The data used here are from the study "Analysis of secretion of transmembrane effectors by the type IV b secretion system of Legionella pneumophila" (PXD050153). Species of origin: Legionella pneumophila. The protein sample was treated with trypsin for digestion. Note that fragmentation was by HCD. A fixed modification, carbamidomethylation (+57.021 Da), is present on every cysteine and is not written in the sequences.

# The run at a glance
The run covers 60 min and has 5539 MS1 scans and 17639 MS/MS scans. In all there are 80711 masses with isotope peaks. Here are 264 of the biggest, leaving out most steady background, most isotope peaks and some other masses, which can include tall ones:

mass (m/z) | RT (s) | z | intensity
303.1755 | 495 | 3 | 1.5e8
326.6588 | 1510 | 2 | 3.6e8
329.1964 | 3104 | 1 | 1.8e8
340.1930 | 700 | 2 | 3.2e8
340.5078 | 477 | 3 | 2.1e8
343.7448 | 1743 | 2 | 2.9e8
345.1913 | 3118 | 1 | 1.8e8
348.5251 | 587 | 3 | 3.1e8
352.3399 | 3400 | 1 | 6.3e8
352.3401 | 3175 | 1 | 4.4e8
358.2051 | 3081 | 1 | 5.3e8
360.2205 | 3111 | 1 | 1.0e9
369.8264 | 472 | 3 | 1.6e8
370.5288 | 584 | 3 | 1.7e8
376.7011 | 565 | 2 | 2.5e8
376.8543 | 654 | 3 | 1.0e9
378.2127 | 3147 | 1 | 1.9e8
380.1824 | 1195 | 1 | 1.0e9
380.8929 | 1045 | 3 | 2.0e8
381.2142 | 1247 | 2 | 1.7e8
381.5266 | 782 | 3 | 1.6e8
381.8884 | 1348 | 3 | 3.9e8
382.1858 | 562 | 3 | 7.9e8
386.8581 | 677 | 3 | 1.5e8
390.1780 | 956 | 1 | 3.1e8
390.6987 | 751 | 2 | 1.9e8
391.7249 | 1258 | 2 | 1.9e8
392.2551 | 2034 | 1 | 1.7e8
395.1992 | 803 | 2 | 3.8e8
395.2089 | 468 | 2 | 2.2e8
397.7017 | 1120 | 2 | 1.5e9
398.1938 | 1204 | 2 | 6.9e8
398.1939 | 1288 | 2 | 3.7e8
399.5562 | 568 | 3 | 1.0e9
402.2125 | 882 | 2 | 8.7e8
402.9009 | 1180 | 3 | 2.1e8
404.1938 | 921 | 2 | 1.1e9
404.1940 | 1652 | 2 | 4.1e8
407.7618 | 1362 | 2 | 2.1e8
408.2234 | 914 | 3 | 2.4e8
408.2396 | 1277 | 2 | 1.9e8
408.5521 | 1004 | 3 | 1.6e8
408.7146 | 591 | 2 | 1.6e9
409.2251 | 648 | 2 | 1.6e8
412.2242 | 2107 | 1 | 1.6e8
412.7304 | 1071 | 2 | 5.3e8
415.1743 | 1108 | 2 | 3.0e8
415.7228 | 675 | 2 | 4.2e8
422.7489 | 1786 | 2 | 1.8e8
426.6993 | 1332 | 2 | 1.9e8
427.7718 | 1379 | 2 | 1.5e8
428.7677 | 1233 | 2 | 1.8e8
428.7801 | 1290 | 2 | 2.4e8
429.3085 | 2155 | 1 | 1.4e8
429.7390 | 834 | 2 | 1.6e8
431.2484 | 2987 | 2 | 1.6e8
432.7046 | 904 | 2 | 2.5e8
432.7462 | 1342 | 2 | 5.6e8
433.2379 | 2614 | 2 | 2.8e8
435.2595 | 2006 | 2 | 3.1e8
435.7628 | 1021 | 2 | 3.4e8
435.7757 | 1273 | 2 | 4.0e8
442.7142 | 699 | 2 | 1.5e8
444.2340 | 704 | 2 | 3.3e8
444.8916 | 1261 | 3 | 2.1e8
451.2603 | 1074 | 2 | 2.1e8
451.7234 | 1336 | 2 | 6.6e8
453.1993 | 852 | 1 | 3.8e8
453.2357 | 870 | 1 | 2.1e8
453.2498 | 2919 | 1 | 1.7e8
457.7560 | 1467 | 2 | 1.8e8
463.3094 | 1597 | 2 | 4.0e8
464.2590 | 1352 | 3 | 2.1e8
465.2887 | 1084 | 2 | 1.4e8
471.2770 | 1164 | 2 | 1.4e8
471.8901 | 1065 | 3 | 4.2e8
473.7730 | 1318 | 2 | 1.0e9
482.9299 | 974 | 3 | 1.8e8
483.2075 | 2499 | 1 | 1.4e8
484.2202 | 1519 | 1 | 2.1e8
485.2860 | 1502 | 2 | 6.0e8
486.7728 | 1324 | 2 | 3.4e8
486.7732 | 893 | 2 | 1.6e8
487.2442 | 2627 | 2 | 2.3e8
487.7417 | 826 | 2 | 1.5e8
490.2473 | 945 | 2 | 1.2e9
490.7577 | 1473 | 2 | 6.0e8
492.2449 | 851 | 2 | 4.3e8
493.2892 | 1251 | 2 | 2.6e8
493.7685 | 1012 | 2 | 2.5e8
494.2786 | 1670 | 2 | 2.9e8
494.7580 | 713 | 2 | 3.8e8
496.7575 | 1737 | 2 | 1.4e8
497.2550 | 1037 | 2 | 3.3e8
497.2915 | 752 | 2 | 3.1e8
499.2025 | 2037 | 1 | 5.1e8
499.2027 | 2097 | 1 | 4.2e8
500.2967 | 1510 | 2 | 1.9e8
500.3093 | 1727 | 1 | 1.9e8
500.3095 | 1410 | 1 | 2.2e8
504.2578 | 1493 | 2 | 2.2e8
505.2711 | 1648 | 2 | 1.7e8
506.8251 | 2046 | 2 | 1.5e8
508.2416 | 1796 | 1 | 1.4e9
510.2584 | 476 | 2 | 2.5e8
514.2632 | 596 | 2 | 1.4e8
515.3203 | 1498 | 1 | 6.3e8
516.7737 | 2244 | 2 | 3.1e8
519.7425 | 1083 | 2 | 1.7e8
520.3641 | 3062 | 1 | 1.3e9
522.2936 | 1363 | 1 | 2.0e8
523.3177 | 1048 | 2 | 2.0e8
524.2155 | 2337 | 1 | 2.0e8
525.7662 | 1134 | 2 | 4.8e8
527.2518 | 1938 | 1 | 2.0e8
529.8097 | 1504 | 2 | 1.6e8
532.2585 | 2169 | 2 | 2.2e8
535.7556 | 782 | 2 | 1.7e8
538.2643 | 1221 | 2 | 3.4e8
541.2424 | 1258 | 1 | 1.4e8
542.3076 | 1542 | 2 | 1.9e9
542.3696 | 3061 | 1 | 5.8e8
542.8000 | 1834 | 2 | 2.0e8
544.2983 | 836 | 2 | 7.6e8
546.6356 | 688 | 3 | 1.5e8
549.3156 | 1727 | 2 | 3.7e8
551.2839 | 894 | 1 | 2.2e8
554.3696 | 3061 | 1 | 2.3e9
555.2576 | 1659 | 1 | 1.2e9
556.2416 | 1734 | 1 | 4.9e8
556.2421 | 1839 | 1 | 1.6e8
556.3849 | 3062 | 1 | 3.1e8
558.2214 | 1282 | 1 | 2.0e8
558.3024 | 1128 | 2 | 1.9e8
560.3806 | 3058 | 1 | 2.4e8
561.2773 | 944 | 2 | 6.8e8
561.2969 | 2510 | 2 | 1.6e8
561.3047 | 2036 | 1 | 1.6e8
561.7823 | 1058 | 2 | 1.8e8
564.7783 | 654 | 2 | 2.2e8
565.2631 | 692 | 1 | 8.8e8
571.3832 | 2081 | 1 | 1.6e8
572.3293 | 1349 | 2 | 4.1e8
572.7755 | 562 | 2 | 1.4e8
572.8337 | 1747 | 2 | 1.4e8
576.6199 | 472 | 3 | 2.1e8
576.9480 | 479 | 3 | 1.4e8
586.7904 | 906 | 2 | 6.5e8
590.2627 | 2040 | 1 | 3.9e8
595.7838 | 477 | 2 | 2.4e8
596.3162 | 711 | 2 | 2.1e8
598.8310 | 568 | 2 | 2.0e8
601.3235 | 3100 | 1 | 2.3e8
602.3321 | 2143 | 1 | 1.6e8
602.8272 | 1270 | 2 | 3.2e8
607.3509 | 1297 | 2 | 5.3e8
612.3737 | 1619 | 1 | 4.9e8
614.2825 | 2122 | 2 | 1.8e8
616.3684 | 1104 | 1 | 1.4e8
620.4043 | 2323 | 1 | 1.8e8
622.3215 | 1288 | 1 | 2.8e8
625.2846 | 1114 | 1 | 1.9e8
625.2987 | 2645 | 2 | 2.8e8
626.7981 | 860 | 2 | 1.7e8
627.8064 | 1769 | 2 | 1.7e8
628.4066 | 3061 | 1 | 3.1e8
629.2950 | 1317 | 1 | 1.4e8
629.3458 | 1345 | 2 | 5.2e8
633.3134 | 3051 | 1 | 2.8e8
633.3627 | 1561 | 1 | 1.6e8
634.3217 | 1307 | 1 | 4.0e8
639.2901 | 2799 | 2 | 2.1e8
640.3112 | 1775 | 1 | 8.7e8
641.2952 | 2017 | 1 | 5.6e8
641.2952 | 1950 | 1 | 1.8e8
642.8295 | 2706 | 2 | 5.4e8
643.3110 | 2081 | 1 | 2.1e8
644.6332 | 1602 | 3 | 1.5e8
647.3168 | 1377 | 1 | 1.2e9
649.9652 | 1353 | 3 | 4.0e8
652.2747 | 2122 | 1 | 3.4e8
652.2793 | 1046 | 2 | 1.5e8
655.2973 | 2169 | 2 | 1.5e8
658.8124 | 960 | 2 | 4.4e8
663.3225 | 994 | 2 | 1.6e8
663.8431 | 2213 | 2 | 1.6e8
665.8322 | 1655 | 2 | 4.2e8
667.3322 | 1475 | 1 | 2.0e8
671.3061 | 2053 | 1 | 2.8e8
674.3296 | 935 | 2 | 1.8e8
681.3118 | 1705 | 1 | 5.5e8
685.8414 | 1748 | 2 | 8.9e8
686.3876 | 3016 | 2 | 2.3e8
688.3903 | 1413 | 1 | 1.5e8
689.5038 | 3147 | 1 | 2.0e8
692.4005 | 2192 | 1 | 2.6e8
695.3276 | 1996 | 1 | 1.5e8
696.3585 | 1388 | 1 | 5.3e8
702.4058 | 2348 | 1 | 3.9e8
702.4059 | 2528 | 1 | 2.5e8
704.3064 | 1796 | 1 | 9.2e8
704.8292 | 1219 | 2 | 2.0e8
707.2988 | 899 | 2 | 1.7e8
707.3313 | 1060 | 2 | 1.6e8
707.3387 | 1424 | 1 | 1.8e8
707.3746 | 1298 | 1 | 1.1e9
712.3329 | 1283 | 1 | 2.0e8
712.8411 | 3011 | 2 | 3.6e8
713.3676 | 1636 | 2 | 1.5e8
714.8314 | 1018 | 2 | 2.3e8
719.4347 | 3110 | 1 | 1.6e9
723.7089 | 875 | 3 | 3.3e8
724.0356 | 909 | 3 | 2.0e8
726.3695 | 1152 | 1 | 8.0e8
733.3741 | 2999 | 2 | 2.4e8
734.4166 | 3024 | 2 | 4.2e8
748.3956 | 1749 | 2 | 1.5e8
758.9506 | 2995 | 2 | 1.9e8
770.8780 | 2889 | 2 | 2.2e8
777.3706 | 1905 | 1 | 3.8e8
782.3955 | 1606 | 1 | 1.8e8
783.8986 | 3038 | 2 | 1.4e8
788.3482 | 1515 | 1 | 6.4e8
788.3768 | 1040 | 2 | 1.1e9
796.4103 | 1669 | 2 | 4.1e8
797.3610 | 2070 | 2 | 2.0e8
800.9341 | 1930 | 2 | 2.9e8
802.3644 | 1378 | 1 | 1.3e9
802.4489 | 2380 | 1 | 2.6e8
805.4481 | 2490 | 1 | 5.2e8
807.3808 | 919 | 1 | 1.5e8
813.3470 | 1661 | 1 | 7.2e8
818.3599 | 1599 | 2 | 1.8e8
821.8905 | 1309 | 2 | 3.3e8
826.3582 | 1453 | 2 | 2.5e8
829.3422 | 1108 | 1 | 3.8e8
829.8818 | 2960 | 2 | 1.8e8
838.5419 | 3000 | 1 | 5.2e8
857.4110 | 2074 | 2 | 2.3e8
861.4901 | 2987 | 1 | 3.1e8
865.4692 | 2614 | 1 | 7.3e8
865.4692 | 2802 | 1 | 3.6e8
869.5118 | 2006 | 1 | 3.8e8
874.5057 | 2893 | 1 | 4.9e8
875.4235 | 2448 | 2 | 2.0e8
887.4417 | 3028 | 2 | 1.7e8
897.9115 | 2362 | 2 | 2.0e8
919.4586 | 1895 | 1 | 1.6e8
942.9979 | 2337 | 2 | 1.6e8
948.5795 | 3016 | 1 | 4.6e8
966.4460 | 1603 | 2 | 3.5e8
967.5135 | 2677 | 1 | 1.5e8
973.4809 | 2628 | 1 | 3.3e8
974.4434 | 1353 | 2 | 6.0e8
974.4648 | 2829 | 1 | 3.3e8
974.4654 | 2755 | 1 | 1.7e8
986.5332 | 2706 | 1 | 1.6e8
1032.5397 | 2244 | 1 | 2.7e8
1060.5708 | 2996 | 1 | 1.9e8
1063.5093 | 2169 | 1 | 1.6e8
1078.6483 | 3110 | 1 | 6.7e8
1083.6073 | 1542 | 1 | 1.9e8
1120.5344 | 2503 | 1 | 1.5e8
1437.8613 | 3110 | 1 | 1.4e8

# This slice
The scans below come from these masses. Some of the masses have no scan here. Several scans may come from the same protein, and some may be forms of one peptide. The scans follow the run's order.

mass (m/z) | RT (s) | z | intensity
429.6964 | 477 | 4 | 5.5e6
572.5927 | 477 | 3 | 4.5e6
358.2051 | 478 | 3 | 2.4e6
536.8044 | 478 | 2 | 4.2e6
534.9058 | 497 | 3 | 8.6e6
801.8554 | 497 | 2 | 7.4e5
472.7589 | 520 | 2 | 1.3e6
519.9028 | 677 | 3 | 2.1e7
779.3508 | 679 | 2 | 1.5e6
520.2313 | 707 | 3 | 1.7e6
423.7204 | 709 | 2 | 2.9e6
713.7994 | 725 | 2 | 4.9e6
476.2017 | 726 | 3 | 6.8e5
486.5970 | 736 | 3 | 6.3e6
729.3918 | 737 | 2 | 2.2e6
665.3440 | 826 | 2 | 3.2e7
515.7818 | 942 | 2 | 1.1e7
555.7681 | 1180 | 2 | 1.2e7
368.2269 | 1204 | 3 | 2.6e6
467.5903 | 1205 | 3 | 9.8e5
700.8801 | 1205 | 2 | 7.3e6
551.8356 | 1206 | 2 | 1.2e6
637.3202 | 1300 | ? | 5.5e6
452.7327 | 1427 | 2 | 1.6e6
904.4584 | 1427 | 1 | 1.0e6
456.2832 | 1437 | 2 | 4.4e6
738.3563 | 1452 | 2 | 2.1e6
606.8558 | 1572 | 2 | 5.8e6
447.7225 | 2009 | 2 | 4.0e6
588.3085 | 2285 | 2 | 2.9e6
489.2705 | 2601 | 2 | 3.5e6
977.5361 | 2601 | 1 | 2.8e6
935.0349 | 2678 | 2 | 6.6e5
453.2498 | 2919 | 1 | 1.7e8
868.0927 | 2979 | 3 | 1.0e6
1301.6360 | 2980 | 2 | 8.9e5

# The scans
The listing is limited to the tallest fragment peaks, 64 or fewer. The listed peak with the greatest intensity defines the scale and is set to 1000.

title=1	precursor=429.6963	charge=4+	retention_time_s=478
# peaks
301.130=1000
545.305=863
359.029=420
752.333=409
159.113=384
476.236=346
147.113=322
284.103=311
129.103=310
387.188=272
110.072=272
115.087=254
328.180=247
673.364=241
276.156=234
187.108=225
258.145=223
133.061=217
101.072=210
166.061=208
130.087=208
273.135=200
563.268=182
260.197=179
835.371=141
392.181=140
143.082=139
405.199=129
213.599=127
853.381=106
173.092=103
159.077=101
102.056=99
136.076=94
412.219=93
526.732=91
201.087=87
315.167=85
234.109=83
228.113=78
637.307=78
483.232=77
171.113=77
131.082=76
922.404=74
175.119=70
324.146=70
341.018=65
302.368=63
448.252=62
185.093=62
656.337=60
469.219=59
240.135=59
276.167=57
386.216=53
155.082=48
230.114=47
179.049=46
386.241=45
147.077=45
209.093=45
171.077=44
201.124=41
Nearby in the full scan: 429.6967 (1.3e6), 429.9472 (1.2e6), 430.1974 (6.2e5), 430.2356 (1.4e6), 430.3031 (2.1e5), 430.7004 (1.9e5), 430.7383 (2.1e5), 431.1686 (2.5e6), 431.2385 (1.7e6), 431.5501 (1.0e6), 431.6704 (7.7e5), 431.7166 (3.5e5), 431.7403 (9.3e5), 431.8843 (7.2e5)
First choice: YHPDRNPGDTSAEEK, 99%
What each peak is: 102.06: immonium E, 110.07: immonium H, 129.10: y1-H2O, 130.09: y1-NH3, 136.08: immonium Y, 147.11: y1, 258.15: y2-H2O, 273.14: a2, 276.16: y2, 301.13: b2, 324.15: y6-NH3^2, 387.19: y3-H2O, 392.18: b6^2, 405.20: y3, 469.22: b8^2, 476.24: y4, 483.23: internal-PDRN, 526.73: b9^2, 563.27: y5, 637.31: internal-PDRNPG

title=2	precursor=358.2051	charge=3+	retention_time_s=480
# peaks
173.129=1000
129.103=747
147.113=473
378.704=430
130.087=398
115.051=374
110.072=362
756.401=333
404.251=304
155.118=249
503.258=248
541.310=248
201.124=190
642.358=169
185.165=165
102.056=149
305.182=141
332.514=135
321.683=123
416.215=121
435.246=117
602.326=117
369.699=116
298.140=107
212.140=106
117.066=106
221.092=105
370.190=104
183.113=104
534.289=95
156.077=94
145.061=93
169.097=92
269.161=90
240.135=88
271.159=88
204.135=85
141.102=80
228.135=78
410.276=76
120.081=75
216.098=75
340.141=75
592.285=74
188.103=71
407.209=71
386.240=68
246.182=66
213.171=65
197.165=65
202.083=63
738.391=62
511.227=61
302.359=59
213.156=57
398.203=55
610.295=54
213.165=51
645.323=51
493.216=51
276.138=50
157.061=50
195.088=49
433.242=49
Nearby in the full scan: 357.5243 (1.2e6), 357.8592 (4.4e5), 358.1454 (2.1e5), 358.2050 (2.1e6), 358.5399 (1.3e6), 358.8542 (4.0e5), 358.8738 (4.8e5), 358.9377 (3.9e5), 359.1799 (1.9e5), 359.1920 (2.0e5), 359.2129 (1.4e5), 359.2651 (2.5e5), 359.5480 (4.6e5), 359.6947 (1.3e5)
First choice: KIPAETQTGK, 99%
What each peak is: 102.06: immonium E, 129.10: y1-H2O, 130.09: y1-NH3, 147.11: y1, 204.14: y2, 305.18: y3, 407.21: y8-H2O^2, 410.28: b4, 416.22: y8^2, 433.24: y4, 534.29: y5, 645.32: y6-H2O

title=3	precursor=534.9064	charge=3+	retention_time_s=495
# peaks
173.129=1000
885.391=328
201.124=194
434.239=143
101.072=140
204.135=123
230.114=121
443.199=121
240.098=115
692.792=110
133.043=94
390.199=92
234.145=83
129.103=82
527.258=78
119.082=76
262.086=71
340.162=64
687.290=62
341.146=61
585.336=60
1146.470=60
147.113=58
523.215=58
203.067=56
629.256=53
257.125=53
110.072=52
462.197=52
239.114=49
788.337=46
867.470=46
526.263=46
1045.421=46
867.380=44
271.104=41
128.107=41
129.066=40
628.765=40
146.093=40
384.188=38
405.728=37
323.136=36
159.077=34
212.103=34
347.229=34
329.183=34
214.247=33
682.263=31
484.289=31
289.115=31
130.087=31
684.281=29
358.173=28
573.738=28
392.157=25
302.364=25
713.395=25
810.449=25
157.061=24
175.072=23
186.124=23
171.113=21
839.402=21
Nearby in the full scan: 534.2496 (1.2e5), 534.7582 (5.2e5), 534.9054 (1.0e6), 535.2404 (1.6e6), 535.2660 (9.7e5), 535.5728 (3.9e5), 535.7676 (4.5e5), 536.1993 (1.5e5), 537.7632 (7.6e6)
First choice: SIQQTCPTCHGEGK, 99%
What each peak is: 101.07: immonium Q, 110.07: immonium H, 129.10: y1-H2O, 130.09: y1-NH3, 133.04: immonium C(cam), 147.11: y1, 173.13: a2, 186.12: y2-H2O, 201.12: b2, 204.14: y2, 212.10: internal-QT-H2O, 230.11: internal-QT, 257.13: internal-QQ, 262.09: internal-TC, 329.18: b3, 340.16: internal-QQT-H2O, 358.17: internal-QQT, 390.20: y4, 443.20: y8^2, 523.22: y9^2, 527.26: y5, 573.74: y10^2, 628.77: y11-H2O^2, 629.26: y11-NH3^2, 682.26: internal-PTCHGE, 687.29: y6, 692.79: y12-H2O^2, 788.34: y7, 867.38: y8-H2O, 885.39: y8, 1045.42: y9, 1146.47: y10

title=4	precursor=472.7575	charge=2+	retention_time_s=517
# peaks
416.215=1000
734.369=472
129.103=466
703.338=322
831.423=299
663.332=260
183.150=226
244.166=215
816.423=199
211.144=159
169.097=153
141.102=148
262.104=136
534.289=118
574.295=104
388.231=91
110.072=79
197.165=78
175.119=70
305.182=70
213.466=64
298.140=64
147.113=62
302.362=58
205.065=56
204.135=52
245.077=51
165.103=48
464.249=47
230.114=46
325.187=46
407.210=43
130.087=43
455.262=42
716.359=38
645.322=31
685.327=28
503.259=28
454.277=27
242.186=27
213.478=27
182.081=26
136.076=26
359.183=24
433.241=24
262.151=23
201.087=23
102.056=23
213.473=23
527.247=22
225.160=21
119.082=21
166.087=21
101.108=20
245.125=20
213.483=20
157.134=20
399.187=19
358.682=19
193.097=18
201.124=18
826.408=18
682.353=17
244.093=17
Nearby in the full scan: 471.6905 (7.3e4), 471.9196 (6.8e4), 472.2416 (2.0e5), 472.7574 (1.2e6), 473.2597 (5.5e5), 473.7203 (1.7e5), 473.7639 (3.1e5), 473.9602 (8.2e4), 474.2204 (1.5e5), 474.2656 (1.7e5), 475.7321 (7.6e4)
Against scan 2, this peptide measures about 128.09 Da lighter. Recurring here: scan 2's y1, y2, y3, y4, y5 and y8^2.
First choice: IPAETQTGK, 99%
What each peak is: 101.11: immonium K, 102.06: immonium E, 129.10: y1-H2O, 130.09: y1-NH3, 141.10: internal-PA-CO, 147.11: y1, 169.10: internal-PA, 183.15: a2, 201.09: internal-AE, 204.14: y2, 211.14: b2, 230.11: internal-TQ, 298.14: internal-PAE, 305.18: y3, 358.68: y7-H2O^2, 399.19: internal-PAET, 407.21: y8-H2O^2, 416.22: y8^2, 433.24: y4, 527.25: internal-PAETQ, 534.29: y5, 645.32: y6-H2O, 663.33: y6, 716.36: y7-H2O, 734.37: y7, 831.42: y8

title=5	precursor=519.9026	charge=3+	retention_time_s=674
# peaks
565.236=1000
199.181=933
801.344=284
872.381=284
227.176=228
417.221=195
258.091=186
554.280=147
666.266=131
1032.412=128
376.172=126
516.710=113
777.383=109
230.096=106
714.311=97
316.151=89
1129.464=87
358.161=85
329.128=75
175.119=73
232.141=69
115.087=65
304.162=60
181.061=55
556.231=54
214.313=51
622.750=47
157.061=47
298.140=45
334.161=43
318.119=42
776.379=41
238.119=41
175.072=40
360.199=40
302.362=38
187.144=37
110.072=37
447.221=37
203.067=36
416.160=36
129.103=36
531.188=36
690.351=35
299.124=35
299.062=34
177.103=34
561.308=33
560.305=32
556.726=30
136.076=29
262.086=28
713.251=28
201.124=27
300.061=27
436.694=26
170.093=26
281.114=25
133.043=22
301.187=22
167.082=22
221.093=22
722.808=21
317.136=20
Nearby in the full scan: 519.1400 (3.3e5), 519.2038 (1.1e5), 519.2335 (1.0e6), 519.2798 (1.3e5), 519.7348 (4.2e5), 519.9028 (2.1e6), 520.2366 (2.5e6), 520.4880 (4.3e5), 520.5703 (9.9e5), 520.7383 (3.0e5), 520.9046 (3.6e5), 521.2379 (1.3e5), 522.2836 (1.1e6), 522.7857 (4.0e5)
First choice: IISDPCASCHGQGR, 99%
What each peak is: 110.07: immonium H, 133.04: immonium C(cam), 175.07: internal-SD-CO, 175.12: y1, 199.18: a2, 201.12: internal-IS, 203.07: internal-SD, 227.18: b2, 230.10: internal-PC-CO, 232.14: y2, 258.09: internal-PC, 298.14: internal-ISD-H2O, 316.15: internal-ISD, 329.13: internal-PCA, 360.20: y3, 416.16: internal-PCAS, 417.22: y4, 436.69: y8^2, 516.71: y9^2, 554.28: y5, 556.23: y10-H2O^2, 556.73: y10-NH3^2, 565.24: y10^2, 622.75: y11^2, 666.27: y12^2, 713.25: internal-PCASCH, 714.31: y6, 722.81: y13^2, 801.34: y7, 872.38: y8, 1032.41: y9, 1129.46: y10

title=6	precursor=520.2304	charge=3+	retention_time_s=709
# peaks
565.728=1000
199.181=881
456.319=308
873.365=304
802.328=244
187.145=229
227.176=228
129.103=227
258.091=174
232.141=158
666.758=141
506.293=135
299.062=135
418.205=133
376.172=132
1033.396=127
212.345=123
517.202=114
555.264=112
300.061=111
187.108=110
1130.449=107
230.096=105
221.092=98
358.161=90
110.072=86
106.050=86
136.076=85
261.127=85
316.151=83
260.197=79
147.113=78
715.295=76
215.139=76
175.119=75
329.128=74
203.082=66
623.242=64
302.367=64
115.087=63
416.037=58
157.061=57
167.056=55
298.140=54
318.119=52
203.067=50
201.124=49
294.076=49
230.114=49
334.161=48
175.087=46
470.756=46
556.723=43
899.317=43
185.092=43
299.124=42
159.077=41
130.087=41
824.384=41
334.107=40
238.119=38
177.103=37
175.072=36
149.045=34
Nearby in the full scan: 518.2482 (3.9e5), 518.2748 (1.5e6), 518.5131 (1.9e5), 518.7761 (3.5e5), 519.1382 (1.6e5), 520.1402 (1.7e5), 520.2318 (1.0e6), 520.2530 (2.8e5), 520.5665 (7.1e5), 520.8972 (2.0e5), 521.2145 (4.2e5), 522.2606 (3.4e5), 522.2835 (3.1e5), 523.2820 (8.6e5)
Compared with scan 5, this peptide measures about 0.98 Da heavier. The peaks in common include scan 5's b2, y1 and y2. Moved by the same mass: that scan's y4 to 418.21, y5 to 555.26, y6 to 715.30, y7 to 802.33, y8 to 873.37.
First choice: IISDPCASCHGQ[Deamidated]GR, 98%
What each peak is: 110.07: immonium H, 159.08: internal-AS, 175.07: internal-SD-CO, 175.12: y1, 199.18: a2, 201.12: internal-IS, 203.07: internal-SD, 227.18: b2, 230.10: internal-PC-CO, 232.14: y2, 258.09: internal-PC, 298.14: internal-ISD-H2O, 316.15: internal-ISD, 329.13: internal-PCA, 418.21: y4, 517.20: y9^2, 555.26: y5, 556.72: y10-H2O^2, 565.73: y10^2, 623.24: y11^2, 666.76: y12^2, 715.30: y6, 802.33: y7, 873.37: y8, 1033.40: y9, 1130.45: y10

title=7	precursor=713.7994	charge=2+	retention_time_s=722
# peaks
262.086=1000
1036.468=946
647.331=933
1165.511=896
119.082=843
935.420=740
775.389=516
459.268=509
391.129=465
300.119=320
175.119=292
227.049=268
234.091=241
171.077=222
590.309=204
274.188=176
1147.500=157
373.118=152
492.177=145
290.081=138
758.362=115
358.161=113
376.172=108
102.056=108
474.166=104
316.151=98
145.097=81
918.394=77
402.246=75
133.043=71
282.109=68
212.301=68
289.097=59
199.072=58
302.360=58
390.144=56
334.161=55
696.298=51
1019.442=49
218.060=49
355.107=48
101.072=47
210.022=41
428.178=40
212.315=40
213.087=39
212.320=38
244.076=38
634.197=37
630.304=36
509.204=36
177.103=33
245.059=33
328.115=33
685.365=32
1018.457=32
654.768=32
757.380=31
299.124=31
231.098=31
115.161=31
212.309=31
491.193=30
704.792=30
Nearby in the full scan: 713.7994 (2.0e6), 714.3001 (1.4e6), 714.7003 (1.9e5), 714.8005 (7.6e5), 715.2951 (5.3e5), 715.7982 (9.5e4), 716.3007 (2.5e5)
First choice: TCETCQGMGQVR, 99%
What each peak is: 101.07: immonium Q, 102.06: immonium E, 133.04: immonium C(cam), 175.12: y1, 213.09: internal-ET-H2O, 231.10: internal-ET, 234.09: a2, 244.08: b2-H2O, 262.09: b2, 274.19: y2, 289.10: internal-CQ, 290.08: internal-CE, 373.12: b3-H2O, 390.14: internal-TCQ, 391.13: b3, 402.25: y3, 459.27: y4, 474.17: b4-H2O, 492.18: b4, 590.31: y5, 630.30: y6-NH3, 634.20: b5-H2O, 647.33: y6, 704.79: prec-H2O^2, 758.36: y7-NH3, 775.39: y7, 918.39: y8-NH3, 935.42: y8, 1018.46: y9-H2O, 1019.44: y9-NH3, 1036.47: y9, 1147.50: y10-H2O, 1165.51: y10

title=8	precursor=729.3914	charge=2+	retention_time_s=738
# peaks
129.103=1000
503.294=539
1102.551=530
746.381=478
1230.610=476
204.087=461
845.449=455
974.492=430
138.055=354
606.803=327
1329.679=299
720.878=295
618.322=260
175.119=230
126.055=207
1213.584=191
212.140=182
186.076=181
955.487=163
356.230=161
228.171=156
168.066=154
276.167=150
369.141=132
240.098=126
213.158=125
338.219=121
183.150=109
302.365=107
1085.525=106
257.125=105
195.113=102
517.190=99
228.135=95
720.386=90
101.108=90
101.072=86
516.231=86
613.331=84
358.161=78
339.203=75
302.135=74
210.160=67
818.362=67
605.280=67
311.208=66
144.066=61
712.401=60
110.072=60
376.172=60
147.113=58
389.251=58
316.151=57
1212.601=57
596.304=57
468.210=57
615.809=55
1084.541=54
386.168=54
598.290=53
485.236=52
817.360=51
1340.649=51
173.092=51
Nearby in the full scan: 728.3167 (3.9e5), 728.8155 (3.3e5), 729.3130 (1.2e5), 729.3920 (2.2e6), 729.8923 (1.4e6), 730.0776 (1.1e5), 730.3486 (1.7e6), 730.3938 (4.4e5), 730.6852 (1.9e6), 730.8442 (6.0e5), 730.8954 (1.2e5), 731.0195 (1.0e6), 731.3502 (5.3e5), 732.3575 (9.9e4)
First choice: KVQQEVQDNITR, 99%
What each peak is: 101.07: immonium Q, 101.11: a1, 175.12: y1, 210.16: b2-H2O, 228.14: internal-VQ, 228.17: b2, 257.13: internal-QQ, 276.17: y2, 338.22: b3-H2O, 339.20: b3-NH3, 356.23: b3, 386.17: internal-QQE, 389.25: y3, 485.24: internal-VQQE, 503.29: y4, 596.30: b5-NH3, 606.80: y10-H2O^2, 613.33: b5, 615.81: y10^2, 618.32: y5, 712.40: b6, 720.39: prec-H2O^2, 720.88: prec-NH3^2, 746.38: y6, 845.45: y7, 955.49: b8, 974.49: y8, 1084.54: y9-H2O, 1085.53: y9-NH3, 1102.55: y9, 1212.60: y10-H2O, 1213.58: y10-NH3, 1230.61: y10, 1329.68: y11

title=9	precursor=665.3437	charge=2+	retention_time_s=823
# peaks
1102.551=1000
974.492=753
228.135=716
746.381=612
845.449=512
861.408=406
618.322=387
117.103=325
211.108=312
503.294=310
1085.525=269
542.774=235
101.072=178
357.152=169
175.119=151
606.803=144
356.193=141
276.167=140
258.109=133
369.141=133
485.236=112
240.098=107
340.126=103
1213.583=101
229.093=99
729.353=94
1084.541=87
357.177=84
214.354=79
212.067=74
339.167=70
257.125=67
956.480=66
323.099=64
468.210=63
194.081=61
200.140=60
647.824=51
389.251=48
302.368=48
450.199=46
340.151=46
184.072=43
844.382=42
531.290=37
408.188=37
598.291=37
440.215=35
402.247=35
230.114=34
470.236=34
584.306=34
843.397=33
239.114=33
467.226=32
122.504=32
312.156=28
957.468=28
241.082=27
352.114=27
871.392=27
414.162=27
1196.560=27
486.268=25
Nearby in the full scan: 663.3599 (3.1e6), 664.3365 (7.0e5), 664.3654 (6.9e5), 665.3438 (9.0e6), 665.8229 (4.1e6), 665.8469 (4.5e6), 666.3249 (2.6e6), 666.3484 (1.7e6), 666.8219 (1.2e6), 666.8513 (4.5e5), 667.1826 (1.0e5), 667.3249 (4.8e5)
Compared with scan 8, this peptide measures about 128.10 Da lighter. Shared peaks include scan 8's y2, y3, y4, y5, y6, y7, y8 and y9. Moved by the same mass: that scan's b3 to 228.14 (b2 here), b5 to 485.24 (b4 here), b6 to 584.31 (b5 here).
First choice: VQQEVQDNITR, 99%
What each peak is: 101.07: immonium Q, 175.12: y1, 200.14: a2, 211.11: b2-NH3, 228.14: b2, 230.11: internal-QE-CO, 240.10: internal-QE-H2O, 257.13: internal-QQ, 258.11: internal-QE, 276.17: y2, 339.17: b3-NH3, 356.19: b3, 357.18: internal-QEV, 389.25: y3, 467.23: b4-H2O, 468.21: b4-NH3, 485.24: b4, 486.27: y4-NH3, 503.29: y4, 542.77: y9-H2O^2, 584.31: b5, 606.80: y10-H2O^2, 618.32: y5, 729.35: y6-NH3, 746.38: y6, 845.45: y7, 956.48: y8-H2O, 957.47: y8-NH3, 974.49: y8, 1084.54: y9-H2O, 1085.53: y9-NH3, 1102.55: y9, 1213.58: y10-NH3

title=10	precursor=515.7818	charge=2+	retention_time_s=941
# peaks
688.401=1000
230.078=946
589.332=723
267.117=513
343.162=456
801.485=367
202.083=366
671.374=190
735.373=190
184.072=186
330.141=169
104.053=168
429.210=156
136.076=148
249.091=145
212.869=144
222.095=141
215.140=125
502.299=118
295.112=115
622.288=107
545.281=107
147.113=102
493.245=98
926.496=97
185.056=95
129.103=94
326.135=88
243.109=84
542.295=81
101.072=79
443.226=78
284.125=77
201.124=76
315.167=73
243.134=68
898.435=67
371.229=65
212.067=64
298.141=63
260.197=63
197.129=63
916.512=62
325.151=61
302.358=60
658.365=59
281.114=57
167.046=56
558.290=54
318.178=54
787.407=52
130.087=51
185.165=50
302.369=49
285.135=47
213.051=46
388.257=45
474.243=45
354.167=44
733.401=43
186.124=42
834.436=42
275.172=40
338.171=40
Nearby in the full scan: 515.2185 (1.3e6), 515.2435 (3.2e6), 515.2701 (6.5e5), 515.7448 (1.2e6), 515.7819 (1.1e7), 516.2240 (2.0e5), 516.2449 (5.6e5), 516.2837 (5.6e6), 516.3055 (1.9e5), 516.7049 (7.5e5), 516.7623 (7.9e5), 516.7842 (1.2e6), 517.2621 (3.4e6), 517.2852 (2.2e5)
First choice: NDIVSNQIK, 99%
What each peak is: 101.07: immonium Q, 129.10: y1-H2O, 130.09: y1-NH3, 147.11: y1, 202.08: a2, 212.07: b2-H2O, 213.05: b2-NH3, 230.08: b2, 243.11: internal-NQ, 260.20: y2, 315.17: a3, 325.15: b3-H2O, 326.14: b3-NH3, 330.14: internal-SNQ, 343.16: b3, 371.23: y3-NH3, 388.26: y3, 429.21: internal-VSNQ, 443.23: internal-SNQI, 502.30: y4, 589.33: y5, 671.37: y6-NH3, 688.40: y6, 801.49: y7, 916.51: y8

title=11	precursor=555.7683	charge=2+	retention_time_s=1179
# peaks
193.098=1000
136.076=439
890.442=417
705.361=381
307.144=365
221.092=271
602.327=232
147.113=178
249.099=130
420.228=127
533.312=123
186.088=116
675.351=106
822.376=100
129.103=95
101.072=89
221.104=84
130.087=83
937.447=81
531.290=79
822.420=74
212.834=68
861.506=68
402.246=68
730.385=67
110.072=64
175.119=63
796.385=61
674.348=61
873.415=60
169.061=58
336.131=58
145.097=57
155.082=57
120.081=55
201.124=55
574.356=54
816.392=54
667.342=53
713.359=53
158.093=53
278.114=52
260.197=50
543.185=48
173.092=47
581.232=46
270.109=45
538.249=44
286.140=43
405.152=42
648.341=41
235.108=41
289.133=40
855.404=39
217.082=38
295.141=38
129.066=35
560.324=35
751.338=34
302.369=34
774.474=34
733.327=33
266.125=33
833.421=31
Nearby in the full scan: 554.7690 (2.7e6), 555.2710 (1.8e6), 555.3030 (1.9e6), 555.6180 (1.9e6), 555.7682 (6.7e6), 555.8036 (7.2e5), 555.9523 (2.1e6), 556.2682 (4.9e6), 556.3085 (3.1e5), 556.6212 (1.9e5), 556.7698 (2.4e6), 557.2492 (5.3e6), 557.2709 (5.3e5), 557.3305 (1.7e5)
First choice: GYGQGDLLCK, 99%
What each peak is: 101.07: immonium Q, 129.10: y1-H2O, 130.09: y1-NH3, 136.08: immonium Y, 147.11: y1, 158.09: internal-GQ-CO, 186.09: internal-GQ, 193.10: a2, 221.09: b2, 278.11: b3, 286.14: internal-GDL, 289.13: y2-H2O, 307.14: y2, 420.23: y3, 533.31: y4, 648.34: y5, 705.36: y6, 816.39: y7-NH3, 833.42: y7, 873.42: y8-NH3, 890.44: y8

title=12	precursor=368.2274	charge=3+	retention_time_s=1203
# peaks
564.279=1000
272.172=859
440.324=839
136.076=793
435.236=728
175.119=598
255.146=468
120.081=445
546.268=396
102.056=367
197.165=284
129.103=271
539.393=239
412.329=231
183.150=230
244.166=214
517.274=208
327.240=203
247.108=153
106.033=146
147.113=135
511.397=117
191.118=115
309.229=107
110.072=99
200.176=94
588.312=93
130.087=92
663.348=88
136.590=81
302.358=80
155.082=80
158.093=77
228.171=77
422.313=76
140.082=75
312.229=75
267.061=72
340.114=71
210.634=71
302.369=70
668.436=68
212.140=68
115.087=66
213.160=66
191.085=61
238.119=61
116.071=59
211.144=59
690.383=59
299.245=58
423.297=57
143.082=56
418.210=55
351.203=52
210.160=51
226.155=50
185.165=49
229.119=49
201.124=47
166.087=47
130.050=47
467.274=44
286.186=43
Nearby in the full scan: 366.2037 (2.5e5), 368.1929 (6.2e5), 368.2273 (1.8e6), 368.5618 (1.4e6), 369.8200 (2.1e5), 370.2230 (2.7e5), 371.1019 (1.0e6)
First choice: KVVLVEYPR, 99%
What each peak is: 102.06: immonium E, 136.08: immonium Y, 136.59: y2^2, 158.09: y1-NH3, 175.12: y1, 185.17: internal-VL-CO, 200.18: a2, 201.12: internal-VE-CO, 210.16: b2-H2O, 211.14: b2-NH3, 213.16: internal-VL, 228.17: b2, 229.12: internal-VE, 255.15: y2-NH3, 272.17: y2, 299.25: a3, 309.23: b3-H2O, 312.23: internal-VVL, 327.24: b3, 412.33: a4, 418.21: y3-NH3, 422.31: b4-H2O, 423.30: b4-NH3, 435.24: y3, 440.32: b4, 511.40: a5, 539.39: b5, 546.27: y4-H2O, 564.28: y4, 663.35: y5, 668.44: b6

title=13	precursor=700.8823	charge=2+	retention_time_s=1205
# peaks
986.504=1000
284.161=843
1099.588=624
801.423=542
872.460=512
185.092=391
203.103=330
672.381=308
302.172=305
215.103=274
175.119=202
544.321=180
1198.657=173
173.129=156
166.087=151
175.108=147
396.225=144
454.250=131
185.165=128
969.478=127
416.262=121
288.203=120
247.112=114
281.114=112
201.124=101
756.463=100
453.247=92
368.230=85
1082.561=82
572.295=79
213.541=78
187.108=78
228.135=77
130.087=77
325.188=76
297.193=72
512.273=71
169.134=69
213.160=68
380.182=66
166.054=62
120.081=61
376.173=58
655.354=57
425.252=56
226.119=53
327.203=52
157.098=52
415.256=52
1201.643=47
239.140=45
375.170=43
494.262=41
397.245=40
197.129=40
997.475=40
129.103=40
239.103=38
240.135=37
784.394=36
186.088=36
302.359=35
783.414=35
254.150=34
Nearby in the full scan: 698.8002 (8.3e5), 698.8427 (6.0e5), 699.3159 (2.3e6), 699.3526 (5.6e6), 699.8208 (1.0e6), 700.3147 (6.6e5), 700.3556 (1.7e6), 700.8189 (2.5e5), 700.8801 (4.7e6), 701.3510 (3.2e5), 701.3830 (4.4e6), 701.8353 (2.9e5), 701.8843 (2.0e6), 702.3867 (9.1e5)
First choice: TTVLNAEQQQLR, 99%
What each peak is: 173.13: internal-TV-CO, 175.11: a2, 175.12: y1, 185.09: b2-H2O, 185.17: internal-VL-CO, 186.09: internal-NA, 201.12: internal-TV, 203.10: b2, 213.16: internal-VL, 228.14: internal-LN, 284.16: b3-H2O, 288.20: y2, 302.17: b3, 327.20: internal-VLN, 397.25: b4-H2O, 415.26: b4, 416.26: y3, 512.27: b5-NH3, 544.32: y4, 655.35: y5-NH3, 672.38: y5, 783.41: y6-H2O, 784.39: y6-NH3, 801.42: y6, 872.46: y7, 969.48: y8-NH3, 986.50: y8, 1082.56: y9-NH3, 1099.59: y9, 1198.66: y10

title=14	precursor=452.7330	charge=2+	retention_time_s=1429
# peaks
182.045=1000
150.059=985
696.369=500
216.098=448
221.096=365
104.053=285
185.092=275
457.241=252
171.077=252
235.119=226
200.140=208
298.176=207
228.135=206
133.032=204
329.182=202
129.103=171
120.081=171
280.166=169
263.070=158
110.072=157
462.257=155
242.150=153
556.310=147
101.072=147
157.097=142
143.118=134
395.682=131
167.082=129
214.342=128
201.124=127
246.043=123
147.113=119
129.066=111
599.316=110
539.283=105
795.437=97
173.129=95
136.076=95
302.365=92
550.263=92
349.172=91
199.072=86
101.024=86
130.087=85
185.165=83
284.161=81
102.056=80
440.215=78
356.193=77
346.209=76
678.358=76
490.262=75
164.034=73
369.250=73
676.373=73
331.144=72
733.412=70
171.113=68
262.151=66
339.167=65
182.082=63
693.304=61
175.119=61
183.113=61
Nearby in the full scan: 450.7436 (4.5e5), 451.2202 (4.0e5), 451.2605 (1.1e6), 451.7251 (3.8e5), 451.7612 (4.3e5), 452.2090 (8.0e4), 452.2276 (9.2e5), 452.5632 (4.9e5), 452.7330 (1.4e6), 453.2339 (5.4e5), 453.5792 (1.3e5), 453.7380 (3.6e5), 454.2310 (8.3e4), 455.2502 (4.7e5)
First choice: TNIQVQAM, 99%
What each peak is: 101.07: immonium Q, 104.05: immonium M, 150.06: y1, 199.07: b2-NH3, 216.10: b2, 221.10: y2, 329.18: b3, 331.14: y3-H2O, 356.19: internal-NIQ, 440.22: b4-NH3, 457.24: b4, 539.28: b5-NH3, 556.31: b5

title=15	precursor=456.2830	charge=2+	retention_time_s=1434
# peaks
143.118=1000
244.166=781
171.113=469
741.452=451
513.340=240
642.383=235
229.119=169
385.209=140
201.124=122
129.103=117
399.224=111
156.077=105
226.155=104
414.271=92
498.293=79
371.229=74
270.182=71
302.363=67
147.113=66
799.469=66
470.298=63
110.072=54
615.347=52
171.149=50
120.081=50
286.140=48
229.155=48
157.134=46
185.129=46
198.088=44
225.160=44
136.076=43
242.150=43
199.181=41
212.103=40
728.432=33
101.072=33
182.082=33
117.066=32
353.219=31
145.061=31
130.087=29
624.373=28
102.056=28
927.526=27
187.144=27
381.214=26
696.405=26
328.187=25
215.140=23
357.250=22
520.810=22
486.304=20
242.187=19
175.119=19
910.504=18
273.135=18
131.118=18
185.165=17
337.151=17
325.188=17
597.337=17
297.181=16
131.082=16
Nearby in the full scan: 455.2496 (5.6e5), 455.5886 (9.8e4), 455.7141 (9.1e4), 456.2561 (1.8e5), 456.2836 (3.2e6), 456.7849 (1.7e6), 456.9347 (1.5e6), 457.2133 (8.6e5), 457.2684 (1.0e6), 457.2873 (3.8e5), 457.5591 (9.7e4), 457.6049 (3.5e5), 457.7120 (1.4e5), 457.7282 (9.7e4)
First choice: AVVEVGIPK, 99%
What each peak is: 102.06: immonium E, 129.10: y1-H2O, 130.09: y1-NH3, 143.12: a2, 147.11: y1, 171.11: b2, 201.12: internal-VE-CO, 226.16: y2-H2O, 229.12: internal-VE, 242.19: a3, 244.17: y2, 270.18: b3, 286.14: internal-EVG, 328.19: internal-VVE, 357.25: y3, 371.23: y7^2, 381.21: b4-H2O, 385.21: internal-VEVG, 399.22: b4, 414.27: y4, 470.30: a5, 498.29: b5, 513.34: y5, 624.37: y6-H2O, 642.38: y6, 741.45: y7

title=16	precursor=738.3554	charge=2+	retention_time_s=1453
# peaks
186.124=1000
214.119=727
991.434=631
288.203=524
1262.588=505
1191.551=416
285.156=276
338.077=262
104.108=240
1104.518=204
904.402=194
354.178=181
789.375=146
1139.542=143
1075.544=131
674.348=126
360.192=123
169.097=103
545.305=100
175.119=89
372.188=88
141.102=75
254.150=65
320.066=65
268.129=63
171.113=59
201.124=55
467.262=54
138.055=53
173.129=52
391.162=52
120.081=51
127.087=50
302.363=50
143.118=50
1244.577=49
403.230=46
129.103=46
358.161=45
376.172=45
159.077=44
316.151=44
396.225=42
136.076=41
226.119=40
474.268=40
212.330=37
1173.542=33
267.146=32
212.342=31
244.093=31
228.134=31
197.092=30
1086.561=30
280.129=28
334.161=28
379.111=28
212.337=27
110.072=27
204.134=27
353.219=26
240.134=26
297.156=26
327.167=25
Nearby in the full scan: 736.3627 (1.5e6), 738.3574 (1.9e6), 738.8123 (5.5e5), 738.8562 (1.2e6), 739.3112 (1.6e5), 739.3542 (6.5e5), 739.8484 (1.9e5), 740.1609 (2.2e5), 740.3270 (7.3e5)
First choice: NVASLSDDEAADLR, 99%
What each peak is: 143.12: internal-VA-CO, 159.08: internal-AS, 171.11: internal-VA, 173.13: internal-SL-CO, 175.12: y1, 186.12: a2, 197.09: b2-NH3, 201.12: internal-SL, 214.12: b2, 267.15: b3-H2O, 268.13: b3-NH3, 285.16: b3, 288.20: y2, 316.15: internal-LSD, 354.18: b4-H2O, 372.19: b4, 403.23: y3, 467.26: b5-H2O, 474.27: y4, 545.31: y5, 674.35: y6, 789.38: y7, 904.40: y8, 991.43: y9, 1104.52: y10, 1173.54: y11-H2O, 1191.55: y11, 1244.58: y12-H2O, 1262.59: y12

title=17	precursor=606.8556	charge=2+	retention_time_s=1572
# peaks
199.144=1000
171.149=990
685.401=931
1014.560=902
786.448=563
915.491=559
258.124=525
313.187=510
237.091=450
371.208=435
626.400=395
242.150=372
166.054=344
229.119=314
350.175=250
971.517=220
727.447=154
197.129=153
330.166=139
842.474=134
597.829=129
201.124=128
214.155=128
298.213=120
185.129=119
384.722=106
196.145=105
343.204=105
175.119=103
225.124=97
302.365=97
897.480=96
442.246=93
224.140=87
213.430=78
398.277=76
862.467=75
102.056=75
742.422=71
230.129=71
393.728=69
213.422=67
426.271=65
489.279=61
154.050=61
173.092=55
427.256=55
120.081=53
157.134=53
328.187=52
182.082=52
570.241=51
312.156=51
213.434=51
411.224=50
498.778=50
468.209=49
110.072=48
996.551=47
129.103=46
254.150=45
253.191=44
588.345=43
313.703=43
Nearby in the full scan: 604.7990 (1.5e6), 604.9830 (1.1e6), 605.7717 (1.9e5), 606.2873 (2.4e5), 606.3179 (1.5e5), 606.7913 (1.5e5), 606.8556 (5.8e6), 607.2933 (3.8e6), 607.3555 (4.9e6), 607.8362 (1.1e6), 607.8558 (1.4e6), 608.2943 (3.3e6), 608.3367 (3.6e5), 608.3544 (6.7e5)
First choice: VVVETPVNLSR, 99%
What each peak is: 102.06: immonium E, 171.15: a2, 175.12: y1, 197.13: internal-PV, 199.14: b2, 201.12: internal-LS, 229.12: internal-VE, 298.21: b3, 312.16: internal-VET-H2O, 328.19: internal-VVE, 330.17: internal-VET, 343.20: y6^2, 384.72: y7-H2O^2, 393.73: y7^2, 427.26: b4, 489.28: y4, 498.78: y9-H2O^2, 588.35: y5, 685.40: y6, 786.45: y7, 897.48: y8-H2O, 915.49: y8, 996.55: y9-H2O, 1014.56: y9

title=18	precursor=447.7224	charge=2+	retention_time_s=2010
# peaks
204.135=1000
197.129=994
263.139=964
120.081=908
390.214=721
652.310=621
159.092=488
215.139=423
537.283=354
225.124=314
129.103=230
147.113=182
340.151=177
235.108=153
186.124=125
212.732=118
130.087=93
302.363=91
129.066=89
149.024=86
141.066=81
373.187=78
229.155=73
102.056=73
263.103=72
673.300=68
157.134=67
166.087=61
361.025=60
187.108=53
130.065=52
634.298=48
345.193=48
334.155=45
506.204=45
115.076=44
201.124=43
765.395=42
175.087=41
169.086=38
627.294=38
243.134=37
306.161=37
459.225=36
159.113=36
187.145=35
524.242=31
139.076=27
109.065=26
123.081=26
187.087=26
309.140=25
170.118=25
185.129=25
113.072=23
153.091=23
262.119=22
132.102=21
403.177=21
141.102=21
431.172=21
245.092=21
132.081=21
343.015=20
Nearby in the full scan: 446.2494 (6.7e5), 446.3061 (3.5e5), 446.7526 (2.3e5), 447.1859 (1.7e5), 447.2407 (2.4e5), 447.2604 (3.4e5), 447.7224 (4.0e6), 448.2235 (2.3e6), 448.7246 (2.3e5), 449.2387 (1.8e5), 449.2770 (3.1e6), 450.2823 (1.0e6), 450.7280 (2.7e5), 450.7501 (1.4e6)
First choice: ELDFWGK, 99%
What each peak is: 102.06: a1, 120.08: immonium F, 129.10: y1-H2O, 130.09: y1-NH3, 147.11: y1, 159.09: immonium W, 186.12: y2-H2O, 187.11: y2-NH3, 204.14: y2, 215.14: a2, 225.12: b2-H2O, 235.11: internal-DF-CO, 243.13: b2, 263.10: internal-DF, 306.16: internal-FW-CO, 334.16: internal-FW, 340.15: b3-H2O, 373.19: y3-NH3, 390.21: y3, 506.20: internal-DFWG, 537.28: y4, 634.30: y5-H2O, 652.31: y5, 673.30: b5-H2O, 765.40: y6

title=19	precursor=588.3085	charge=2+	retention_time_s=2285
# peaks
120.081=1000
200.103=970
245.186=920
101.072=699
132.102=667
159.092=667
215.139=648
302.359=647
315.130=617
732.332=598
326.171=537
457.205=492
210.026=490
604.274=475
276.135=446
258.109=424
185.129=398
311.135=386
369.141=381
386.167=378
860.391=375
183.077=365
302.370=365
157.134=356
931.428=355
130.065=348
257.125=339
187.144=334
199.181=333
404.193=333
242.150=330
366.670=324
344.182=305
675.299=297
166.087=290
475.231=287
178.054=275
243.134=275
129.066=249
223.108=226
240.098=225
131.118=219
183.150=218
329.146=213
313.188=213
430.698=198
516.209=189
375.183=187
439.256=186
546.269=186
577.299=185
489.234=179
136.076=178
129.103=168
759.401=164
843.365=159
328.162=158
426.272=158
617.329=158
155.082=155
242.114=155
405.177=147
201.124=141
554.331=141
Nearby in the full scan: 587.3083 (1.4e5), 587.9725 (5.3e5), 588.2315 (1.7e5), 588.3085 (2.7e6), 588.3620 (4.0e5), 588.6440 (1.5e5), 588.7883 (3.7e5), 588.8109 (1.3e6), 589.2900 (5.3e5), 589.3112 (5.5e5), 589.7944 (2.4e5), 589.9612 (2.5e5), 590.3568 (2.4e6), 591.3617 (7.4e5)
First choice: AQDAAFQQALL, 99%
What each peak is: 101.07: immonium Q, 120.08: immonium F, 132.10: y1, 183.08: b2-NH3, 200.10: b2, 245.19: y2, 258.11: internal-DAA, 313.19: internal-QAL, 315.13: b3, 328.16: internal-QQA, 369.14: b4-NH3, 386.17: b4, 404.19: internal-FQQ, 405.18: internal-DAAF, 426.27: y4-H2O, 457.21: b5, 475.23: internal-AFQQ, 604.27: b6, 732.33: b7, 843.37: b8-NH3, 860.39: b8, 931.43: b9

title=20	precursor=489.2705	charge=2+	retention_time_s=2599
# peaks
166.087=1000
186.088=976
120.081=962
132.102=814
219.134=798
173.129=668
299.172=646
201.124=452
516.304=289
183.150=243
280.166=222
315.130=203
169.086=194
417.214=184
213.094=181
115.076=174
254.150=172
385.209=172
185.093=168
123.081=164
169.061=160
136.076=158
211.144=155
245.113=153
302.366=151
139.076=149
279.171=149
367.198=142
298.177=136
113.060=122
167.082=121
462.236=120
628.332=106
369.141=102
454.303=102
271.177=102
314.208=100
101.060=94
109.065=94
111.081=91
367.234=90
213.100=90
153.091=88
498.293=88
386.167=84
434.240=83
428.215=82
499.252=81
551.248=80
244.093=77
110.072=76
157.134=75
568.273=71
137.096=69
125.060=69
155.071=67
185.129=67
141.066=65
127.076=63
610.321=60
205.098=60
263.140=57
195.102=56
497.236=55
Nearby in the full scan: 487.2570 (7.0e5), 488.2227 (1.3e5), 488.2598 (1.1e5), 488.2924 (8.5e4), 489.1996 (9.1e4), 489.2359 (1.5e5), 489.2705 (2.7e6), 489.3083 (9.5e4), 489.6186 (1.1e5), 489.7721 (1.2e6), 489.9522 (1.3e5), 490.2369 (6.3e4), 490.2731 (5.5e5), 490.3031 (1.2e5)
First choice: ANLYPSLSL, 98%
What each peak is: 132.10: y1, 136.08: immonium Y, 169.06: b2-NH3, 186.09: b2, 201.12: y2-H2O, 219.13: y2, 271.18: a3, 280.17: internal-PSL-H2O, 298.18: internal-PSL, 299.17: b3, 314.21: y3-H2O, 385.21: internal-PSLS, 434.24: a4, 462.24: b4, 498.29: y5-H2O, 516.30: y5

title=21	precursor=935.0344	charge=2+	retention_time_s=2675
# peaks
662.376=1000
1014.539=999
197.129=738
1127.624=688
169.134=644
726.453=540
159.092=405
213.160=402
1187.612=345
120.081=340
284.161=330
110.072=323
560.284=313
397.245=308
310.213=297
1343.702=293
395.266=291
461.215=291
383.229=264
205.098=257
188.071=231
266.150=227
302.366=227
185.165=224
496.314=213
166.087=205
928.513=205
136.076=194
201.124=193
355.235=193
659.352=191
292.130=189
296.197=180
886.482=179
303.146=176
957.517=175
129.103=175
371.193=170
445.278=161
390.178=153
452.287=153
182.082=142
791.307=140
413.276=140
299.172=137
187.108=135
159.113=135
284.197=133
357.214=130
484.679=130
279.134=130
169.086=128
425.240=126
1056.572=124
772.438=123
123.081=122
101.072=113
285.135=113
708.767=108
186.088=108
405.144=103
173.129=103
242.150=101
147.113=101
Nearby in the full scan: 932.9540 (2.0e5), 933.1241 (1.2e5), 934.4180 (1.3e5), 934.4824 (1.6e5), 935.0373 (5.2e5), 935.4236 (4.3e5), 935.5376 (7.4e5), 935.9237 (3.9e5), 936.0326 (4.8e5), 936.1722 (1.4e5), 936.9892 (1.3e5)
First choice: LVISLGVMQSDPALAQVK, 99%
What each peak is: 101.07: immonium Q, 129.10: y1-H2O, 147.11: y1, 185.17: a2, 213.16: b2, 357.21: y3-NH3, 395.27: b4-H2O, 413.28: b4, 445.28: y4, 726.45: y7, 928.51: y9, 1056.57: y10, 1187.61: y11, 1343.70: y13

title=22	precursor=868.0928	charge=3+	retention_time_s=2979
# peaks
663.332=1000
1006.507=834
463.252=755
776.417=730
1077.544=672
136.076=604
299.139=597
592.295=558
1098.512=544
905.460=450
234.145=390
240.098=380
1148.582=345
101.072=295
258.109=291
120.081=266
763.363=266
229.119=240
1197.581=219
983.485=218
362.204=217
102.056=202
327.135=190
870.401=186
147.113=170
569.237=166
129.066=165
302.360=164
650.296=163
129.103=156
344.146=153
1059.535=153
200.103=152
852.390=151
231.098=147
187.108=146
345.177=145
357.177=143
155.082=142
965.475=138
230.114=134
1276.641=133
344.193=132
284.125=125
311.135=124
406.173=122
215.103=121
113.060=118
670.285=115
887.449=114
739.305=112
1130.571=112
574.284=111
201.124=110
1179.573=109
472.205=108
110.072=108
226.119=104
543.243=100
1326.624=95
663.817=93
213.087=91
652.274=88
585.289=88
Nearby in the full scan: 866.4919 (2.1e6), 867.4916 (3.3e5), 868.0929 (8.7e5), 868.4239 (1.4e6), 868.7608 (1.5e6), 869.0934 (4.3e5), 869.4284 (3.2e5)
First choice: YYGGQTSLLDVEQAATELAETQSK, 99%
What each peak is: 101.07: immonium Q, 102.06: immonium E, 129.10: y1-H2O, 136.08: immonium Y, 147.11: y1, 187.11: internal-DV-CO, 200.10: internal-QA, 201.12: internal-SL, 213.09: internal-TE-H2O, 215.10: internal-DV, 229.12: internal-LD, 230.11: internal-QT, 231.10: internal-TE, 234.15: y2, 240.10: internal-EQ-H2O, 258.11: internal-EQ, 299.14: a2, 327.14: b2, 344.15: internal-DVE, 344.19: y3-H2O, 345.18: y3-NH3, 357.18: internal-VEQ, 362.20: y3, 406.17: internal-YGGQ, 463.25: y4, 472.21: internal-DVEQ, 569.24: b5, 574.28: y5-H2O, 592.30: y5, 652.27: b6-H2O, 663.33: y6, 670.29: b6, 739.31: b7-H2O, 776.42: y7, 852.39: b8-H2O, 870.40: b8, 887.45: y8-H2O, 905.46: y8, 965.48: b9-H2O, 983.49: b9, 1006.51: y9, 1059.54: y10-H2O, 1077.54: y10, 1098.51: b10, 1130.57: y11-H2O, 1148.58: y11, 1179.57: b11-H2O, 1197.58: b11, 1276.64: y12, 1326.62: b12

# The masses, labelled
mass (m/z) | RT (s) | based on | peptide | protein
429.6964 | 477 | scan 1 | YHPDRNPGDTSAEEK | dnaJ
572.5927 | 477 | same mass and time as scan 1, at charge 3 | YHPDRNPGDTSAEEK | dnaJ
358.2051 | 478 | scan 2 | KIPAETQTGK | dnaJ
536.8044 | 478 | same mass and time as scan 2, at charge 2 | KIPAETQTGK | dnaJ
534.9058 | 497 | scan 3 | SIQQTCPTCHGEGK | dnaJ
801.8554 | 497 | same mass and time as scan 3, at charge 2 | SIQQTCPTCHGEGK | dnaJ
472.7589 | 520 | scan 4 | IPAETQTGK | dnaJ
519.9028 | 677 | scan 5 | IISDPCASCHGQGR | dnaJ
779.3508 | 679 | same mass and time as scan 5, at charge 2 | IISDPCASCHGQGR | dnaJ
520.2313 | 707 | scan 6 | IISDPCASCHGQ[Deamidated]GR | dnaJ
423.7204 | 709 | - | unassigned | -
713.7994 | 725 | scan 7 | TCETCQGMGQVR | dnaJ
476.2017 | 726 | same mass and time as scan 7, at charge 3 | TCETCQGMGQVR | dnaJ
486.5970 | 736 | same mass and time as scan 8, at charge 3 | KVQQEVQDNITR | lprN
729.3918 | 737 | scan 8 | KVQQEVQDNITR | lprN
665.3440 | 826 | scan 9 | VQQEVQDNITR | lprN
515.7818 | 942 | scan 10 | NDIVSNQIK | lprN
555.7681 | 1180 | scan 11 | GYGQGDLLCK | dnaJ
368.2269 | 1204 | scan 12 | KVVLVEYPR | DUF502 domain-containing protein (A0A2S6EZH2)
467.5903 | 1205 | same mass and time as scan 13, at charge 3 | TTVLNAEQQQLR | lprN
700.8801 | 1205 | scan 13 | TTVLNAEQQQLR | lprN
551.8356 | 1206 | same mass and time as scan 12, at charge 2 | KVVLVEYPR | DUF502 domain-containing protein (A0A2S6EZH2)
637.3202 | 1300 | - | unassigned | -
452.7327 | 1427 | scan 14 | TNIQVQAM | lprN
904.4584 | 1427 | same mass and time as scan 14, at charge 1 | TNIQVQAM | lprN
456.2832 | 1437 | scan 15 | AVVEVGIPK | lprN
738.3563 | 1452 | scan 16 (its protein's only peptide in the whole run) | NVASLSDDEAADLR | ABC transporter ATP-binding protein (A0AAN5PHL4) (rests on one peptide)
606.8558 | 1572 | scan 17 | VVVETPVNLSR | dnaJ
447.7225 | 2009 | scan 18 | ELDFWGK | lprN
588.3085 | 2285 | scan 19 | AQDAAFQQALL | lprN
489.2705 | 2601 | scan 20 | ANLYPSLSL | lprN
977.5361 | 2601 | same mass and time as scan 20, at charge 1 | ANLYPSLSL | lprN
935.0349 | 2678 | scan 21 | LVISLGVMQSDPALAQVK | DUF502 domain-containing protein (A0A2S6EZH2)
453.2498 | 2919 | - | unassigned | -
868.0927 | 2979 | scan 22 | YYGGQTSLLDVEQAATELAETQSK | lprN
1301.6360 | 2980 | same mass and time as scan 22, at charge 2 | YYGGQTSLLDVEQAATELAETQSK | lprN

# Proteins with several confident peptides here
- Scans 1, 2, 3, 4, 5, 6, 7, 11 and 17: 8 peptides of Chaperone protein DnaJ (dnaJ, P50025). These scans cover residues 32-46, 164-175, 182-209, 296-305 and 319-339 of its 379 residues.
- Scans 8, 9, 10, 13, 14, 15, 18, 19, 20 and 22: 10 peptides of Efflux transporter outer membrane subunit (lprN, Q8RNR2). These scans cover residues 138-144, 193-200, 209-232, 273-281, 309-317, 366-376, 384-395, 432-443 and 476-484 of its 520 residues.
- Scans 12 and 21: 2 peptides of DUF502 domain-containing protein (C3928_07430, A0A2S6EZH2). These scans cover residues 120-128 and 190-207 of its 209 residues.